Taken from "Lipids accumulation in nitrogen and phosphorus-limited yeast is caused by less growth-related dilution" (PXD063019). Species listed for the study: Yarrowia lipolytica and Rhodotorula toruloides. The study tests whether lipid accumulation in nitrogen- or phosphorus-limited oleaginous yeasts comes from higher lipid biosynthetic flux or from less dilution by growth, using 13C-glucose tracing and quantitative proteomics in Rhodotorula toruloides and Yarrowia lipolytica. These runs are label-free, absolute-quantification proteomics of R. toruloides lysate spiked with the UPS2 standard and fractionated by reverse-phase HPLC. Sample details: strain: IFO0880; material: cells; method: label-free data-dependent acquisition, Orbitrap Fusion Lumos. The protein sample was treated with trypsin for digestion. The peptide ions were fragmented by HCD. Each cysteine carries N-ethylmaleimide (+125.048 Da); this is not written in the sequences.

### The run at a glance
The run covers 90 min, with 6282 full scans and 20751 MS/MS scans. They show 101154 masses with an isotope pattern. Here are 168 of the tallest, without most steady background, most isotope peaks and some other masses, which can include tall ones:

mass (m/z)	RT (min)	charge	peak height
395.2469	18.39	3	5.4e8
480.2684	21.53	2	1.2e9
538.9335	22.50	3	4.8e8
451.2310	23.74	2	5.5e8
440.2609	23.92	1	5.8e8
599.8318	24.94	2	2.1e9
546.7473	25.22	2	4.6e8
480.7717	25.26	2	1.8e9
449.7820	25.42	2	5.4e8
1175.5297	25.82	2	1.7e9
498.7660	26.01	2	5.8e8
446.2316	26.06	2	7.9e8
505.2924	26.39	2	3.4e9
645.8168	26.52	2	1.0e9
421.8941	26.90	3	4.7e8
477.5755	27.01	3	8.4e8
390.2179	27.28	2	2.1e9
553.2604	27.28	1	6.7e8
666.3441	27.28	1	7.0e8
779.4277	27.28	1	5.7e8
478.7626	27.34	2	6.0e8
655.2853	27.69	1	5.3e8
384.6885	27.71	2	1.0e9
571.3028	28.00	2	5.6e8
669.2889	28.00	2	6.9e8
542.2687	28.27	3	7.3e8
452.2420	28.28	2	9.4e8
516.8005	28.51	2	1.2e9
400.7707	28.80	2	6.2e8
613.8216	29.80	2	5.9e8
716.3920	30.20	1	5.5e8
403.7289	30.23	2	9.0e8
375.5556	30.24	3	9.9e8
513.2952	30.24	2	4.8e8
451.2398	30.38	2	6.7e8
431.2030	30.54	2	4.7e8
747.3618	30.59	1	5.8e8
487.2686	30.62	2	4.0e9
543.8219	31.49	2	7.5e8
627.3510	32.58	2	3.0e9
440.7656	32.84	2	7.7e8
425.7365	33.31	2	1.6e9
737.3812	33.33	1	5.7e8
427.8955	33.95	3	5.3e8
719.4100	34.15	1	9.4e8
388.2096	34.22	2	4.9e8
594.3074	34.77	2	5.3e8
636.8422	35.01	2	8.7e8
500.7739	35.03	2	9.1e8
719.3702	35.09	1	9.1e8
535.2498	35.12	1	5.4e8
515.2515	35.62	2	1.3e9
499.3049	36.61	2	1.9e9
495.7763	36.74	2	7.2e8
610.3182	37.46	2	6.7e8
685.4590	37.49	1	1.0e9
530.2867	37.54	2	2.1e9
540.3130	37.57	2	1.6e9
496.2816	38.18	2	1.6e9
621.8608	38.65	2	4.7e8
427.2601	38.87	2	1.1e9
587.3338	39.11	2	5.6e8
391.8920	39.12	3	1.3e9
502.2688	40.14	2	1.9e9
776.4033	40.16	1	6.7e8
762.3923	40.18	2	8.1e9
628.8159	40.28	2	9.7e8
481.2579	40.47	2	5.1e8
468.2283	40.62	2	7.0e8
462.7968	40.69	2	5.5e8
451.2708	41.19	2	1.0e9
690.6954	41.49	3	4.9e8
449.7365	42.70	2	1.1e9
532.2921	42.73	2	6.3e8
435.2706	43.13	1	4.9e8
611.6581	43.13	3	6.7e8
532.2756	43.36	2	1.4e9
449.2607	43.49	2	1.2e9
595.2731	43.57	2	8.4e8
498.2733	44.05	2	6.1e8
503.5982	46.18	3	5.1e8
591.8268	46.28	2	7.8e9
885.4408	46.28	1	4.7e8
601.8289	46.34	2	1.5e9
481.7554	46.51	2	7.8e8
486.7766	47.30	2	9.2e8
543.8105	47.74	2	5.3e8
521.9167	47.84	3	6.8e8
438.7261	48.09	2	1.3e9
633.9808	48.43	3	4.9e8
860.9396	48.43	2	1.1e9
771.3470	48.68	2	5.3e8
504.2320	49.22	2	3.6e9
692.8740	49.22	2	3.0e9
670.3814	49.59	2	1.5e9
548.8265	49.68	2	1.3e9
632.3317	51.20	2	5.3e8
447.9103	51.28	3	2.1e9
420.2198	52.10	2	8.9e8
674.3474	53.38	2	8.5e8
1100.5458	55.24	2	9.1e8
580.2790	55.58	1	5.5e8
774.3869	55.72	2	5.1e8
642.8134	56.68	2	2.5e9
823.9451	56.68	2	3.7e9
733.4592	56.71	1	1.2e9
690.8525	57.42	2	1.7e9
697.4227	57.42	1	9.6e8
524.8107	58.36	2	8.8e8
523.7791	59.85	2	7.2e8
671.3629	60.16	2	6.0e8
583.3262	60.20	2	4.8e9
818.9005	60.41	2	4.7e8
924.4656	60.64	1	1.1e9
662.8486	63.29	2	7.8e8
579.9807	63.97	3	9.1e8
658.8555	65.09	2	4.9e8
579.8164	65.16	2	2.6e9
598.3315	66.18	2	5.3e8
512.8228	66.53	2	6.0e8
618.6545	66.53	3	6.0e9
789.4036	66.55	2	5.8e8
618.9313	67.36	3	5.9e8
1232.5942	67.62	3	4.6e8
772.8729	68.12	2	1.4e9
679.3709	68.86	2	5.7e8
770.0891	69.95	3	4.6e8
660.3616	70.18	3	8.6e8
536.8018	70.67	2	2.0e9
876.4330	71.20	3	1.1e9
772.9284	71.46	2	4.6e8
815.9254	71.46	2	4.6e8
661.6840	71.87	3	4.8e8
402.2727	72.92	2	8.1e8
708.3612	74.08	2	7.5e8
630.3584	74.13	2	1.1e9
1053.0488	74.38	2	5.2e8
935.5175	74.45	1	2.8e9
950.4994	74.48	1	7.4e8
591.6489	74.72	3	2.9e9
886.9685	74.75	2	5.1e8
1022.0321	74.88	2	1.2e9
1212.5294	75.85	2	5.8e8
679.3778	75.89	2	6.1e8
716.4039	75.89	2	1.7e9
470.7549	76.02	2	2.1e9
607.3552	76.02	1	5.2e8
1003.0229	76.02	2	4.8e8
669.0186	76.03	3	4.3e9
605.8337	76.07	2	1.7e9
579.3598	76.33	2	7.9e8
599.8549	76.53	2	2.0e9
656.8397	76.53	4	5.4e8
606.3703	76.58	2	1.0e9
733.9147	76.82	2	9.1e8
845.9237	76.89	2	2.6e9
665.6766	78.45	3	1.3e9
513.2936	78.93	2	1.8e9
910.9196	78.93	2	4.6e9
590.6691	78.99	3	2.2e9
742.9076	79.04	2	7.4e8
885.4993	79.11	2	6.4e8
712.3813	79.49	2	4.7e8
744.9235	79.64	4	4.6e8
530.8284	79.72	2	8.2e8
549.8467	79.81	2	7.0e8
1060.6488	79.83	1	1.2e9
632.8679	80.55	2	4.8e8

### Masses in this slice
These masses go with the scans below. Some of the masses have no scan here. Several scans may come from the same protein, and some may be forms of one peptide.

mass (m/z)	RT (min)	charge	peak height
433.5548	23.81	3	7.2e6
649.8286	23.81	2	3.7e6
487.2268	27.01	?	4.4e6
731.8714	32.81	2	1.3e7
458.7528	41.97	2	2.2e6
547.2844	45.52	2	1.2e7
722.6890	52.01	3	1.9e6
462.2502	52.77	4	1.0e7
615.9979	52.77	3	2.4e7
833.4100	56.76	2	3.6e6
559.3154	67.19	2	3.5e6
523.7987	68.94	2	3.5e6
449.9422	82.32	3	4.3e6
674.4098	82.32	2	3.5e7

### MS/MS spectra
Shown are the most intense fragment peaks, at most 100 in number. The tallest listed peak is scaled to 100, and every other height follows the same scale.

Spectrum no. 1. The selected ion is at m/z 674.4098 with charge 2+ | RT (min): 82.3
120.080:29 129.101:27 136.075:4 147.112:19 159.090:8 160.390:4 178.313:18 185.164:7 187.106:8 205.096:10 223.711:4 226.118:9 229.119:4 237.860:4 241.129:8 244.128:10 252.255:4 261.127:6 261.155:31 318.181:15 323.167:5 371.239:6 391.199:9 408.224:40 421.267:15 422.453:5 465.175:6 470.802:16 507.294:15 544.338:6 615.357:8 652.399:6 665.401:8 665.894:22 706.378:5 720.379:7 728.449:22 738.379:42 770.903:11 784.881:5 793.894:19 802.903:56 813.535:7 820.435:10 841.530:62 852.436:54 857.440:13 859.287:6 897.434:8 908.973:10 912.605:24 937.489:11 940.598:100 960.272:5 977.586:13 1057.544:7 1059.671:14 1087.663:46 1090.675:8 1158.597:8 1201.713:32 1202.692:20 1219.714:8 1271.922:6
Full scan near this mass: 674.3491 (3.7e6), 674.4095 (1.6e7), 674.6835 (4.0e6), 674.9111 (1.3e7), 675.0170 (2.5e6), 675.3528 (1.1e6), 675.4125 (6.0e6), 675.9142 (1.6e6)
Identified fragments:
| m/z | ion |
|---|---|
| 120.080 | imm F |
| 129.101 | y(1)-18 |
| 147.112 | y(1) |
| 241.129 | b(2)-17 |
| 244.128 | y(2)-17 |
| 261.155 | y(2) |
| 371.239 | b(3) |
| 391.199 | y(3)-17 |
| 408.224 | y(3) |
| 421.267 | b(7)^2+ |
| 470.802 | b(8)^2+ |
| 507.294 | y(4) |
| 544.338 | b(9)^2+ |
| 615.357 | b(5) |
| 665.401 | parent-18^2+ |
| 665.894 | parent-17^2+ |
| 728.449 | b(6) |
| 813.535 | a(7) |
| 841.530 | b(7) |
| 912.605 | a(8) |
| 940.598 | b(8) |
| 977.586 | y(8) |
| 1059.671 | a(9) |
| 1087.663 | b(9) |
| 1090.675 | y(9) |
| 1201.713 | b(10) |
Proposed peptide: TRLPFLLVFNK
Probability: 99%

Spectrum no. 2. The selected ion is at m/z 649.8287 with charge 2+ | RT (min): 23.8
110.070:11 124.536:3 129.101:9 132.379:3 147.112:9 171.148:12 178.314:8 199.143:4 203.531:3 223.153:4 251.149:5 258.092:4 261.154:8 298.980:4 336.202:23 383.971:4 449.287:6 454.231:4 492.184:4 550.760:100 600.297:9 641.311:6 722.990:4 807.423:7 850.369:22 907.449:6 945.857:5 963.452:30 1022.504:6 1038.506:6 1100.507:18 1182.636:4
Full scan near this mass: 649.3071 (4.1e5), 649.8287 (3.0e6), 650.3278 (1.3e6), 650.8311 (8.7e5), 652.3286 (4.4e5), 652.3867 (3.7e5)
Identified fragments:
| m/z | ion |
|---|---|
| 110.070 | imm H |
| 129.101 | y(1)-18 |
| 147.112 | y(1) |
| 171.148 | a(2) |
| 199.143 | b(2) |
| 223.153 | HL-28 internal |
| 251.149 | HL internal |
| 261.154 | y(2) |
| 336.202 | b(3) |
| 449.287 | b(4) |
| 454.231 | b(8)^2+ |
| 550.760 | y(9)^2+ |
| 600.297 | y(10)^2+ |
| 641.311 | parent-17^2+ |
| 850.369 | y(7) |
| 907.449 | b(8) |
| 963.452 | y(8) |
| 1038.506 | b(9) |
| 1100.507 | y(9) |
Proposed peptide: VVHLNNETMNK
Probability: 99%

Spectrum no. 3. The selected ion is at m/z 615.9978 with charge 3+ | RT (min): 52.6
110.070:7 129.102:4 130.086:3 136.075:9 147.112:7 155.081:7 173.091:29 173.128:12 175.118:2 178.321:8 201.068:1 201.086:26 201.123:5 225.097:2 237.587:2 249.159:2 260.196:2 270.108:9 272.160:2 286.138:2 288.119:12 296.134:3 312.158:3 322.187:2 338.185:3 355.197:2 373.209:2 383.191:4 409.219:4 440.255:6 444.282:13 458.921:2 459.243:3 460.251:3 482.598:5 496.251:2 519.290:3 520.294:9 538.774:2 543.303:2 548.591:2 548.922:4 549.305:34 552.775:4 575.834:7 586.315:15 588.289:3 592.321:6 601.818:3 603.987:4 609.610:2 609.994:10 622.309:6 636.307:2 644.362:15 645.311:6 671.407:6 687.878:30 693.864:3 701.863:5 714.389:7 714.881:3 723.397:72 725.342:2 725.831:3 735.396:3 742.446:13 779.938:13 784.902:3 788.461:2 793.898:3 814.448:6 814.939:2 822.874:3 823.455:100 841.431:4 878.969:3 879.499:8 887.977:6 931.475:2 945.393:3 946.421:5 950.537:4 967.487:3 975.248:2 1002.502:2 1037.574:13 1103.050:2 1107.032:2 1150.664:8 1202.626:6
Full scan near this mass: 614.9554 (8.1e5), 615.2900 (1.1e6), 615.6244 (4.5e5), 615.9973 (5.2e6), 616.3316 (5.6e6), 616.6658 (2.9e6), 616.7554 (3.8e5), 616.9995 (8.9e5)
Identified fragments:
| m/z | ion |
|---|---|
| 110.070 | imm H |
| 129.102 | y(1)-18 |
| 130.086 | y(1)-17 |
| 147.112 | y(1) |
| 173.091 | a(2) |
| 173.128 | SI-28 internal |
| 201.086 | b(2) |
| 201.123 | SI internal |
| 225.097 | SH internal |
| 260.196 | y(2) |
| 270.108 | b(3)-18 |
| 272.160 | SIA internal |
| 288.119 | b(3) |
| 296.134 | ASH internal |
| 338.185 | SHL internal |
| 383.191 | b(4)-18 |
| 409.219 | IASH internal |
| 440.255 | y(8)^2+ |
| 444.282 | y(4) |
| 519.290 | y(10)^2+ |
| 520.294 | y(15)^3+ |
| 549.305 | y(16)^3+ |
| 552.775 | b(11)^2+ |
| 575.834 | y(11)^2+ |
| 588.289 | b(12)^2+ |
| 592.321 | y(17)^3+ |
| 609.994 | parent-18^3+ |
| 636.307 | b(13)-18^2+ |
| 644.362 | y(12)^2+ |
| 645.311 | b(13)^2+ |
| 671.407 | y(6) |
| 687.878 | y(13)^2+ |
| 701.863 | b(14)^2+ |
| 714.389 | y(14)-18^2+ |
| 714.881 | y(14)-17^2+ |
| 723.397 | y(14)^2+ |
| 742.446 | y(7) |
| 779.938 | y(15)^2+ |
| 784.902 | b(16)-18^2+ |
| 793.898 | b(16)^2+ |
| 814.448 | y(16)-18^2+ |
| 814.939 | y(16)-17^2+ |
| 823.455 | y(16)^2+ |
| 841.431 | b(17)-18^2+ |
| 878.969 | y(17)-18^2+ |
| 879.499 | y(8) |
| 887.977 | y(17)^2+ |
| 950.537 | y(9) |
| 967.487 | b(10) |
| 1037.574 | y(10) |
| 1150.664 | y(11) |
Proposed peptide: AESIASHLSAHANLPSLK
Probability: 99%

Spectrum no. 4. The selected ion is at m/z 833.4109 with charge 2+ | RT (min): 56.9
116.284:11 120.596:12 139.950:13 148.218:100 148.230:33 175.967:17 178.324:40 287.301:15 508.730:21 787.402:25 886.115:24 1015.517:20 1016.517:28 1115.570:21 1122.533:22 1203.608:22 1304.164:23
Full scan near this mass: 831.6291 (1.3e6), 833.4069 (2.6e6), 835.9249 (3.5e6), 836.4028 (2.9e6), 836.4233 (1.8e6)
Identified fragments: -
Proposed peptide: unassigned

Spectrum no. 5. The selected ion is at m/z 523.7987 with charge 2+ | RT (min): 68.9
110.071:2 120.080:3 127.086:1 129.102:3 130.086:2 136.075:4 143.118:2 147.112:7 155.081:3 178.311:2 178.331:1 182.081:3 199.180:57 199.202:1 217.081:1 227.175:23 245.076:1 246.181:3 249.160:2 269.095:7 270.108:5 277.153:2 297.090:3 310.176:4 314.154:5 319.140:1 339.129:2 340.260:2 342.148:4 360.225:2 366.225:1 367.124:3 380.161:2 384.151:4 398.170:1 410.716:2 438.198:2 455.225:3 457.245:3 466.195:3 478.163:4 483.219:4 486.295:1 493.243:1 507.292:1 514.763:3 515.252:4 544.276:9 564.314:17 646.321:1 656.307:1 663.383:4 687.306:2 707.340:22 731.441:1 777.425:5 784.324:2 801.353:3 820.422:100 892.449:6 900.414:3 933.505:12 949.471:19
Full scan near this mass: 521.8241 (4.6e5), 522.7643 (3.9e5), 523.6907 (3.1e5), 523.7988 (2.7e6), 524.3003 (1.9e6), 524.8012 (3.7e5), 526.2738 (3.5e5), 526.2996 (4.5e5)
Identified fragments:
| m/z | ion |
|---|---|
| 120.080 | imm F |
| 129.102 | y(1)-18 |
| 130.086 | y(1)-17 |
| 136.075 | imm Y |
| 147.112 | y(1) |
| 199.180 | a(2) |
| 227.175 | b(2) |
| 249.160 | LY-28 internal |
| 277.153 | LY internal |
| 310.176 | y(2) |
| 340.260 | b(3) |
| 380.161 | YSF-18 internal |
| 398.170 | YSF internal |
| 410.716 | y(6)^2+ |
| 457.245 | y(3) |
| 544.276 | y(4) |
| 707.340 | y(5) |
| 820.422 | y(6) |
| 933.505 | y(7) |
Proposed peptide: LILYSFYK
Probability: 99%

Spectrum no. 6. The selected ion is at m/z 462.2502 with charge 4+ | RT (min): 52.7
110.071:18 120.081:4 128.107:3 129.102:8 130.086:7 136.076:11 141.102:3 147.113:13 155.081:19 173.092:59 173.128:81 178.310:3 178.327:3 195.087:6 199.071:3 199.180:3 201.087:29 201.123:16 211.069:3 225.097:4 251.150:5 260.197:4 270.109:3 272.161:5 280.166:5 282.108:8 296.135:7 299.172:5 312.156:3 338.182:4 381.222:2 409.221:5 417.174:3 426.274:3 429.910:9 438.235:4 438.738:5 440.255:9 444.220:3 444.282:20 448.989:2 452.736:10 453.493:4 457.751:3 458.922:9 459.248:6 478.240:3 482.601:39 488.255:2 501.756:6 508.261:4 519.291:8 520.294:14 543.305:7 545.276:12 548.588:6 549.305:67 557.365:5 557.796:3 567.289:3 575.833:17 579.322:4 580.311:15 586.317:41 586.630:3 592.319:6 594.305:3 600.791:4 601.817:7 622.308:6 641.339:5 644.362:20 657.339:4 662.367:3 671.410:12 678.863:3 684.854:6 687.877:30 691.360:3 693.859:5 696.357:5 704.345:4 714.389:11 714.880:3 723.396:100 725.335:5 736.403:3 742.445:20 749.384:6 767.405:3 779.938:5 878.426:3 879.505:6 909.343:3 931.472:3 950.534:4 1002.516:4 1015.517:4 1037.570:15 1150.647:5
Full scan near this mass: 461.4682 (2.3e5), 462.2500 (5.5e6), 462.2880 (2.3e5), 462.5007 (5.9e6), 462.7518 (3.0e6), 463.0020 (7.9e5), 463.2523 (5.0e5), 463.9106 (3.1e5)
The same neutral mass as scan 3, in a different charge state and at about the same time. The peaks in common include that scan's y(11)^2+, y(12)^2+, y(13)^2+, y(14)^2+, y(15)^2+, y(15)^3+, y(16)^3+ and y(17)^3+.
Identified fragments:
| m/z | ion |
|---|---|
| 110.071 | imm H |
| 129.102 | y(1)-18 |
| 130.086 | y(1)-17 |
| 147.113 | y(1) |
| 173.092 | a(2) |
| 173.128 | SI-28 internal |
| 201.087 | b(2) |
| 201.123 | SI internal |
| 225.097 | SH internal |
| 251.150 | HL internal |
| 260.197 | y(2) |
| 270.109 | b(3)-18 |
| 272.161 | SIA internal |
| 296.135 | ASH internal |
| 299.172 | ANL internal |
| 338.182 | SHL internal |
| 409.221 | IASH internal |
| 426.274 | y(4)-18 |
| 429.910 | y(12)^3+ |
| 440.255 | y(8)^2+ |
| 444.282 | y(4) |
| 457.751 | parent-18^4+ |
| 458.922 | y(13)^3+ |
| 482.601 | y(14)^3+ |
| 519.291 | y(10)^2+ |
| 520.294 | y(15)^3+ |
| 549.305 | y(16)^3+ |
| 557.365 | y(5) |
| 575.833 | y(11)^2+ |
| 592.319 | y(17)^3+ |
| 644.362 | y(12)^2+ |
| 671.410 | y(6) |
| 687.877 | y(13)^2+ |
| 714.389 | y(14)-18^2+ |
| 714.880 | y(14)-17^2+ |
| 723.396 | y(14)^2+ |
| 742.445 | y(7) |
| 779.938 | y(15)^2+ |
| 879.505 | y(8) |
| 950.534 | y(9) |
| 1037.570 | y(10) |
| 1150.647 | y(11) |
Proposed peptide: AESIASHLSAHANLPSLK
Probability: 99%

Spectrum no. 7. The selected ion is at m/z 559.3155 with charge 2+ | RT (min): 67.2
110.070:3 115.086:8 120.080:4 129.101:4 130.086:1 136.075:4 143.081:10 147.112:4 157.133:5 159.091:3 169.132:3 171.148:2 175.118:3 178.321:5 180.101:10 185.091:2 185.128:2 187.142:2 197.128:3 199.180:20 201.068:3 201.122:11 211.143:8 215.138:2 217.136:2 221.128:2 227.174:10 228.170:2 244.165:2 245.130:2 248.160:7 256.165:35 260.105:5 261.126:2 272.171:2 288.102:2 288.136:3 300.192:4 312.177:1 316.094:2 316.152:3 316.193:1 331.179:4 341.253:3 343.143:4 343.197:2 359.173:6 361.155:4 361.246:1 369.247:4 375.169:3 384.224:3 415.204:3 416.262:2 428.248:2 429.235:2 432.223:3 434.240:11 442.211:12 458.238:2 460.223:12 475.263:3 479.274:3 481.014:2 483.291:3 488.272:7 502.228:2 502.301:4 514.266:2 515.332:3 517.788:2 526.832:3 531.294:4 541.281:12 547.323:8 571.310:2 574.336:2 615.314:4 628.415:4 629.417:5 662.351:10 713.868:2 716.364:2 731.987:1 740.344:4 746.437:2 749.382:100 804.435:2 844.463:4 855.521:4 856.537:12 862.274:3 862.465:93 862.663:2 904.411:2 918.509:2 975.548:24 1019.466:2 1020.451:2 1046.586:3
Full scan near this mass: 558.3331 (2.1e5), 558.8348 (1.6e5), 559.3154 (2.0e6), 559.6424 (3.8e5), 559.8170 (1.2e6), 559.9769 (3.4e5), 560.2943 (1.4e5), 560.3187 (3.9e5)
Identified fragments:
| m/z | ion |
|---|---|
| 115.086 | a(2) |
| 129.101 | y(1)-18 |
| 130.086 | y(1)-17 |
| 143.081 | b(2) |
| 147.112 | y(1) |
| 157.133 | AI-28 internal |
| 159.091 | imm W |
| 185.128 | AI internal |
| 199.180 | II-28 internal |
| 201.122 | IS internal |
| 227.174 | II internal |
| 228.170 | a(3) |
| 248.160 | y(2) |
| 256.165 | b(3) |
| 288.136 | WT internal |
| 316.152 | ISD internal |
| 341.253 | a(4) |
| 369.247 | b(4) |
| 429.235 | IISD internal |
| 434.240 | y(3) |
| 479.274 | y(8)-18^2+ |
| 488.272 | y(8)^2+ |
| 502.228 | SDIW internal |
| 547.323 | y(4) |
| 571.310 | b(6) |
| 662.351 | y(5) |
| 749.382 | y(6) |
| 844.463 | y(7)-18 |
| 862.465 | y(7) |
| 975.548 | y(8) |
| 1046.586 | y(9) |
Proposed peptide: AAIISDIWTK
Probability: 99%

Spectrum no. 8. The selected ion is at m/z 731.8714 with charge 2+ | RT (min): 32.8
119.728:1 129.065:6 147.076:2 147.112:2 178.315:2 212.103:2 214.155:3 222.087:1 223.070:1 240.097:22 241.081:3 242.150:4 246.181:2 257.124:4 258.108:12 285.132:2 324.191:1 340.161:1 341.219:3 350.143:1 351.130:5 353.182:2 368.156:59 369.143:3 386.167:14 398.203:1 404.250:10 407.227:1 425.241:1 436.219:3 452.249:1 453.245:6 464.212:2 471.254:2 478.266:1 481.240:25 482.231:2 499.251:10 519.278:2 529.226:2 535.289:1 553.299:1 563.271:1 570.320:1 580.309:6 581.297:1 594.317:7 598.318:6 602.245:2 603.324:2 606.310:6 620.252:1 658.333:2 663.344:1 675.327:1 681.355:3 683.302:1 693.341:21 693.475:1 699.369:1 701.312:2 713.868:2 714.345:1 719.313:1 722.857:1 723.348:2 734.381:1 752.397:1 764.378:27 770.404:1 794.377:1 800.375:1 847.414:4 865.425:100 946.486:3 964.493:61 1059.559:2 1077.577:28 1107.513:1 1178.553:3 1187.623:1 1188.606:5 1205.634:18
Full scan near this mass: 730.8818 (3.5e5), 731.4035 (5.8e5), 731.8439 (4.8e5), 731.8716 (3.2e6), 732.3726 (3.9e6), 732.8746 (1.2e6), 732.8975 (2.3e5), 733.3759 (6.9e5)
Identified fragments:
| m/z | ion |
|---|---|
| 147.112 | y(1) |
| 214.155 | QL-28 internal |
| 240.097 | b(2)-18 |
| 241.081 | b(2)-17 |
| 242.150 | QL internal |
| 246.181 | y(2) |
| 257.124 | QQ internal |
| 258.108 | b(2) |
| 341.219 | QLV internal |
| 368.156 | b(3)-18 |
| 369.143 | b(3)-17 |
| 386.167 | b(3) |
| 404.250 | y(4) |
| 471.254 | a(4) |
| 481.240 | b(4)-18 |
| 499.251 | b(4) |
| 519.278 | y(5) |
| 570.320 | a(5) |
| 580.309 | b(5)-18 |
| 581.297 | b(5)-17 |
| 594.317 | y(12)-18^2+ |
| 598.318 | b(5) |
| 603.324 | y(12)^2+ |
| 606.310 | y(6) |
| 675.327 | y(7)-18 |
| 681.355 | b(6)-18 |
| 693.341 | y(7) |
| 699.369 | b(6) |
| 752.397 | b(7)-18 |
| 764.378 | y(8) |
| 770.404 | b(7) |
| 847.414 | y(9)-18 |
| 865.425 | y(9) |
| 946.486 | y(10)-18 |
| 964.493 | y(10) |
| 1059.559 | y(11)-18 |
| 1077.577 | y(11) |
| 1187.623 | y(12)-18 |
| 1188.606 | y(12)-17 |
| 1205.634 | y(12) |
Proposed peptide: EQQLVTASSDGTVK
Probability: 99%

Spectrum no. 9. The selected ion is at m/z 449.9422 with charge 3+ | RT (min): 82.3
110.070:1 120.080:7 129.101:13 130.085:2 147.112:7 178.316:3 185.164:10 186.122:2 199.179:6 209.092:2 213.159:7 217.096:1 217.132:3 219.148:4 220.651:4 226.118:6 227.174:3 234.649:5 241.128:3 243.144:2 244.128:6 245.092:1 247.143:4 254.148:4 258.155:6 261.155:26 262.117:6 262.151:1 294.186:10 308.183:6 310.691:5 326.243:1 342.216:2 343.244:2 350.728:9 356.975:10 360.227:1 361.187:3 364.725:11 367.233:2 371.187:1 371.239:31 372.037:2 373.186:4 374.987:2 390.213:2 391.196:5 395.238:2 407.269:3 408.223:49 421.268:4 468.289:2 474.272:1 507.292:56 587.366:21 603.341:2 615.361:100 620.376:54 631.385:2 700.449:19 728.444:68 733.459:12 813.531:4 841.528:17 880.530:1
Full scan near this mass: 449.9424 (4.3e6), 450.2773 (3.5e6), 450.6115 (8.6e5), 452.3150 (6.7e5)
The same neutral mass as scan 1, in a different charge state and at about the same time. The peaks in common include scan 1's b(5), b(6), b(7), b(7)^2+, y(1), y(2), y(3) and y(4).
Identified fragments:
| m/z | ion |
|---|---|
| 120.080 | imm F |
| 129.101 | y(1)-18 |
| 130.085 | y(1)-17 |
| 147.112 | y(1) |
| 185.164 | LV-28 internal |
| 186.122 | b(3)^2+ |
| 199.179 | LL-28 internal |
| 213.159 | LV internal |
| 219.148 | VF-28 internal |
| 227.174 | LL internal |
| 234.649 | b(4)^2+ |
| 241.128 | b(2)-17 |
| 243.144 | y(2)-18 |
| 244.128 | y(2)-17 |
| 247.143 | VF internal |
| 254.148 | y(4)^2+ |
| 258.155 | b(2) |
| 261.155 | y(2) |
| 262.117 | FN internal |
| 308.183 | b(5)^2+ |
| 310.691 | y(5)^2+ |
| 326.243 | LLV internal |
| 343.244 | a(3) |
| 360.227 | LVF internal |
| 361.187 | VFN internal |
| 364.725 | b(6)^2+ |
| 367.233 | y(6)^2+ |
| 371.239 | b(3) |
| 390.213 | y(3)-18 |
| 391.196 | y(3)-17 |
| 408.223 | y(3) |
| 421.268 | b(7)^2+ |
| 468.289 | b(4) |
| 474.272 | LVFN internal |
| 507.292 | y(4) |
| 587.366 | a(5) |
| 615.361 | b(5) |
| 620.376 | y(5) |
| 700.449 | a(6) |
| 728.444 | b(6) |
| 733.459 | y(6) |
| 813.531 | a(7) |
| 841.528 | b(7) |
| 880.530 | y(7) |
Proposed peptide: TRLPFLLVFNK
Probability: 99%

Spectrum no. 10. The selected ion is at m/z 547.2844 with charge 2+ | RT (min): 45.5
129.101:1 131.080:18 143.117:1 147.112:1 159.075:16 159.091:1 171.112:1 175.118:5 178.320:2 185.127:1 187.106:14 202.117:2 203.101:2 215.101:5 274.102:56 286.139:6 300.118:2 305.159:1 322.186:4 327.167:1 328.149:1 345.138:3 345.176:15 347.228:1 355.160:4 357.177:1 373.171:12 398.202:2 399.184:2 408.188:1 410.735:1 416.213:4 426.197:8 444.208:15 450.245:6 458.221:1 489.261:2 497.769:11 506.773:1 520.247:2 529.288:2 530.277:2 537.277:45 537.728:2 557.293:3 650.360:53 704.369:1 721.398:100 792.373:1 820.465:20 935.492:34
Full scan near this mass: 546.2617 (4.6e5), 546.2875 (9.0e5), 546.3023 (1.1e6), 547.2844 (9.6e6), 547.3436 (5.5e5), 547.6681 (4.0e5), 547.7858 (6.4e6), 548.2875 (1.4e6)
Identified fragments:
| m/z | ion |
|---|---|
| 131.080 | a(2) |
| 143.117 | VA-28 internal |
| 159.075 | b(2) |
| 171.112 | VA internal |
| 175.118 | y(1) |
| 185.127 | AI internal |
| 187.106 | DV-28 internal |
| 215.101 | DV internal |
| 274.102 | b(3) |
| 286.139 | ADV internal |
| 305.159 | y(2)-17 |
| 322.186 | y(2) |
| 345.176 | a(4) |
| 355.160 | b(4)-18 |
| 357.177 | ADVA internal |
| 373.171 | b(4) |
| 410.735 | y(7)^2+ |
| 416.213 | a(5) |
| 426.197 | b(5)-18 |
| 444.208 | b(5) |
| 450.245 | y(3) |
| 520.247 | y(4)-17 |
| 537.277 | y(4) |
| 557.293 | b(6) |
| 650.360 | y(5) |
| 704.369 | y(6)-17 |
| 721.398 | y(6) |
| 820.465 | y(7) |
| 935.492 | y(8) |
Proposed peptide: SADVAISQFR
Probability: 99%

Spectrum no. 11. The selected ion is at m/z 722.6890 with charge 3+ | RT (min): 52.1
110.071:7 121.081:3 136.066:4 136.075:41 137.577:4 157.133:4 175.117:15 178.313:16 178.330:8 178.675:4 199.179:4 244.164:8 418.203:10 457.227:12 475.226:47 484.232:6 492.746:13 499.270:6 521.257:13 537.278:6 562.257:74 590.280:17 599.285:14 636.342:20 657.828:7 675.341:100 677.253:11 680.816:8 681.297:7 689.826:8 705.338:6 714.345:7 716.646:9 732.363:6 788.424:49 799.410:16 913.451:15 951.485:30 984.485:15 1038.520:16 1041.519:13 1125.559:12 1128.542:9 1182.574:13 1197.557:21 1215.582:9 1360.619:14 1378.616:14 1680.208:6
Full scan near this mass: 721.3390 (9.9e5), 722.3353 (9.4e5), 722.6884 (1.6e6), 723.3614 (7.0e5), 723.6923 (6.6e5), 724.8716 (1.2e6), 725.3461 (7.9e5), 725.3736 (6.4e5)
Identified fragments:
| m/z | ion |
|---|---|
| 110.071 | imm H |
| 136.075 | imm Y |
| 175.117 | y(1) |
| 418.203 | y(4) |
| 457.227 | b(9)^2+ |
| 475.226 | y(5) |
| 484.232 | b(10)-17^2+ |
| 492.746 | b(10)^2+ |
| 521.257 | b(11)^2+ |
| 537.278 | b(6) |
| 562.257 | y(6) |
| 599.285 | b(13)-18^2+ |
| 636.342 | b(7) |
| 675.341 | y(7) |
| 680.816 | b(14)-18^2+ |
| 689.826 | b(14)^2+ |
| 788.424 | y(8) |
| 799.410 | b(8) |
| 913.451 | b(9) |
| 951.485 | y(9) |
| 984.485 | b(10) |
| 1038.520 | y(10) |
| 1041.519 | b(11) |
| 1125.559 | y(11) |
| 1128.542 | b(12) |
| 1182.574 | y(12) |
| 1197.557 | b(13)-18 |
| 1215.582 | b(13) |
| 1360.619 | b(14)-18 |
| 1378.616 | b(14) |
Proposed peptide: GAVHTAVYNAGSSYILSGGADR
Probability: 99%

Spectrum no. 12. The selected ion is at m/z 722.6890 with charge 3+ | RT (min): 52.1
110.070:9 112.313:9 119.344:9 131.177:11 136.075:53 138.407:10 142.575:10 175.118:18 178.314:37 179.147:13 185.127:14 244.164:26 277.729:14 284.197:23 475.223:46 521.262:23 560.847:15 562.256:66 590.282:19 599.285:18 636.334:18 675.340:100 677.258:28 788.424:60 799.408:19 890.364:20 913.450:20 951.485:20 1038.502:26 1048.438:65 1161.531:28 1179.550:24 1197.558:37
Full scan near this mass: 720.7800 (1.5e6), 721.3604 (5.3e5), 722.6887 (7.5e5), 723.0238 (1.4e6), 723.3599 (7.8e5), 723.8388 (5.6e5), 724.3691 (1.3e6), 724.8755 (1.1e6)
The same precursor as scan 11 and at about the same time. The peaks in common include scan 11's b(9), b(11)^2+, y(1), y(5), y(6), y(7), y(8) and y(9).
Identified fragments:
| m/z | ion |
|---|---|
| 110.070 | imm H |
| 136.075 | imm Y |
| 175.118 | y(1) |
| 475.223 | y(5) |
| 521.262 | b(11)^2+ |
| 562.256 | y(6) |
| 599.285 | b(13)-18^2+ |
| 675.340 | y(7) |
| 788.424 | y(8) |
| 799.408 | b(8) |
| 913.450 | b(9) |
| 951.485 | y(9) |
| 1197.558 | b(13)-18 |
Proposed peptide: GAVHTAVYNAGSSYILSGGADR
Probability: 99%

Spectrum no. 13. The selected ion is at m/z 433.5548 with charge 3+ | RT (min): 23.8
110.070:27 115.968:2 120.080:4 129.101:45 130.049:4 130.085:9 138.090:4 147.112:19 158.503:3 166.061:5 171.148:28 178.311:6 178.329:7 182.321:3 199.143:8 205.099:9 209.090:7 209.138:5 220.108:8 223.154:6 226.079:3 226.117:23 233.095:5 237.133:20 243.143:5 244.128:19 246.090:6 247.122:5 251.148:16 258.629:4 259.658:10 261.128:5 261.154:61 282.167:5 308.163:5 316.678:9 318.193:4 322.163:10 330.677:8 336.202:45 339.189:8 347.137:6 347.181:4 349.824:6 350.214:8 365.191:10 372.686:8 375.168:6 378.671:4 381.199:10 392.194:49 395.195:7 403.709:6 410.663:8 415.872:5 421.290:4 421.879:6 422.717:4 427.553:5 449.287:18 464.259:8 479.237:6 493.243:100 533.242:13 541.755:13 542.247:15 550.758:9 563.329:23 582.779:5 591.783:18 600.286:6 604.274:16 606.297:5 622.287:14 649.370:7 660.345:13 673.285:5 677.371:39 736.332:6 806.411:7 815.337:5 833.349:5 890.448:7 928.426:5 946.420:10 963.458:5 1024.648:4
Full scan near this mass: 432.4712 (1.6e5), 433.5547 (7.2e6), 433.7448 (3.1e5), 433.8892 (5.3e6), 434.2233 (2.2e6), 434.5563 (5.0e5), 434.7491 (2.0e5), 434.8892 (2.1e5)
The same neutral mass as scan 2, at another charge and at about the same time. The peaks in common include that scan's b(2), b(3), b(4), y(1), y(2), y(8), y(9)^2+ and y(10)^2+.
Identified fragments:
| m/z | ion |
|---|---|
| 110.070 | imm H |
| 129.101 | y(1)-18 |
| 130.085 | y(1)-17 |
| 147.112 | y(1) |
| 171.148 | a(2) |
| 199.143 | b(2) |
| 205.099 | TM-28 internal |
| 209.138 | VH-28 internal |
| 223.154 | HL-28 internal |
| 233.095 | TM internal |
| 237.133 | VH internal |
| 243.143 | y(2)-18 |
| 244.128 | y(2)-17 |
| 246.090 | MN internal |
| 247.122 | y(4)^2+ |
| 251.148 | HL internal |
| 261.154 | y(2) |
| 282.167 | b(5)^2+ |
| 318.193 | b(3)-18 |
| 330.677 | b(6)-17^2+ |
| 336.202 | b(3) |
| 339.189 | b(6)^2+ |
| 347.137 | TMN internal |
| 350.214 | VHL internal |
| 365.191 | HLN internal |
| 375.168 | y(3)-17 |
| 392.194 | y(3) |
| 395.195 | b(7)-17^2+ |
| 403.709 | b(7)^2+ |
| 421.290 | a(4) |
| 427.553 | parent-18^3+ |
| 449.287 | b(4) |
| 464.259 | VHLN internal |
| 479.237 | HLNN internal |
| 493.243 | y(4) |
| 541.755 | y(9)-18^2+ |
| 542.247 | y(9)-17^2+ |
| 550.758 | y(9)^2+ |
| 563.329 | b(5) |
| 591.783 | y(10)-17^2+ |
| 600.286 | y(10)^2+ |
| 604.274 | y(5)-18 |
| 622.287 | y(5) |
| 660.345 | b(6)-17 |
| 677.371 | b(6) |
| 736.332 | y(6) |
| 806.411 | b(7) |
| 833.349 | y(7)-17 |
| 946.420 | y(8)-17 |
| 963.458 | y(8) |
Proposed peptide: VVHLNNETMNK
Probability: 99%

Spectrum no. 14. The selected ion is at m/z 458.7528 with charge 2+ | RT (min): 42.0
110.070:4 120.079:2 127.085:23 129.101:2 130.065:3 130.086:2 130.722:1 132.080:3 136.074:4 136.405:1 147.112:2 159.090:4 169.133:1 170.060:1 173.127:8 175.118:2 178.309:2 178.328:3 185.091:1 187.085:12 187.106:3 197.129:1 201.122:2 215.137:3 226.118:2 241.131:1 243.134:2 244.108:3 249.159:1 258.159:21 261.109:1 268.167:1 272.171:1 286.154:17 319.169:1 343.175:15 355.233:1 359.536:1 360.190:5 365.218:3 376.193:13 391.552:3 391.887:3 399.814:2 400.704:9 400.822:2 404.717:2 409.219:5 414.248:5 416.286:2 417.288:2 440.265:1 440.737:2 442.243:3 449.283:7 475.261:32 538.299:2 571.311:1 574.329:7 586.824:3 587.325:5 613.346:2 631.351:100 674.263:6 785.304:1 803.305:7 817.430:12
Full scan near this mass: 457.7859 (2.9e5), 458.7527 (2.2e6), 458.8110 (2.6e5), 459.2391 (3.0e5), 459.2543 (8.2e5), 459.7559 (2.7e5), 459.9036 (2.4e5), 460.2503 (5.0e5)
Identified fragments:
| m/z | ion |
|---|---|
| 159.090 | imm W |
| 175.118 | y(1) |
| 244.108 | WG internal |
| 258.159 | a(2) |
| 286.154 | b(2) |
| 319.169 | y(3) |
| 343.175 | b(3) |
| 376.193 | y(4) |
| 400.704 | y(8)-17^2+ |
| 409.219 | y(8)^2+ |
| 414.248 | a(4) |
| 442.243 | b(4) |
| 475.261 | y(5) |
| 574.329 | y(6) |
| 613.346 | y(7)-18 |
| 631.351 | y(7) |
| 817.430 | y(8) |
Proposed peptide: VWGVVGSGR
Probability: 99%

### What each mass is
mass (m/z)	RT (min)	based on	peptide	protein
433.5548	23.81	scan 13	VVHLNNETMNK	Phospholipid-transporting ATPase (A0A061BC33)
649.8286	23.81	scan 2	VVHLNNETMNK	Phospholipid-transporting ATPase (A0A061BC33)
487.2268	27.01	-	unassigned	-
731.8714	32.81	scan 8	EQQLVTASSDGTVK	BY PROTMAP: gi|472585208|gb|EMS22774.1| mitogen-activated protein kinase organizer 1 [Rhodosporidium toruloides NP11] gi|647400025|emb|CDR45111.1| RHTO0S10e05138g1_1 [Rhodosporidium toruloides] (A0A0K3CCE4)
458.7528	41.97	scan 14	VWGVVGSGR	BY PROTMAP: gi|472585208|gb|EMS22774.1| mitogen-activated protein kinase organizer 1 [Rhodosporidium toruloides NP11] gi|647400025|emb|CDR45111.1| RHTO0S10e05138g1_1 [Rhodosporidium toruloides] (A0A0K3CCE4)
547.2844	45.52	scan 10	SADVAISQFR	Phospholipid-transporting ATPase (A0A061BC33)
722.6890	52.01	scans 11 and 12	GAVHTAVYNAGSSYILSGGADR	BY PROTMAP: gi|472585208|gb|EMS22774.1| mitogen-activated protein kinase organizer 1 [Rhodosporidium toruloides NP11] gi|647400025|emb|CDR45111.1| RHTO0S10e05138g1_1 [Rhodosporidium toruloides] (A0A0K3CCE4)
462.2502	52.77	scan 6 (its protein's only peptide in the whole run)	AESIASHLSAHANLPSLK	RHTO0S06e11320g1_1 (A0A061B3I4) (rests on one peptide)
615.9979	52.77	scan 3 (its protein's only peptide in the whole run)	AESIASHLSAHANLPSLK	RHTO0S06e11320g1_1 (A0A061B3I4) (rests on one peptide)
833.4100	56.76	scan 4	unassigned	-
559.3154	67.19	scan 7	AAIISDIWTK	Phospholipid-transporting ATPase (A0A061BC33)
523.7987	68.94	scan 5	LILYSFYK	Phospholipid-transporting ATPase (A0A061BC33)
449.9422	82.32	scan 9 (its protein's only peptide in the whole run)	TRLPFLLVFNK	GPN-loop GTPase (A0A0K3CPX6) (rests on one peptide)
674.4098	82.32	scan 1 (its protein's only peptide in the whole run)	TRLPFLLVFNK	GPN-loop GTPase (A0A0K3CPX6) (rests on one peptide)

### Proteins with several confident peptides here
- Scans 2, 5, 7, 10 and 13: 4 peptides of Phospholipid-transporting ATPase (RHTO0S_14e04478g, A0A061BC33). These scans cover residues 210-220, 1006-1015, 1035-1042 and 1173-1182 of its 1327 residues.
- Scans 8, 11, 12 and 14: 3 peptides of BY PROTMAP: gi|472585208|gb|EMS22774.1| mitogen-activated protein kinase organizer 1 [Rhodosporidium toruloides NP11] gi|647400025|emb|CDR45111.1| RHTO0S10e05138g1_1 [Rhodosporidium toruloides] (FGENESH: predicted gene_6.192, A0A0K3CCE4). These scans cover residues 20-41 and 284-306 of its 306 residues.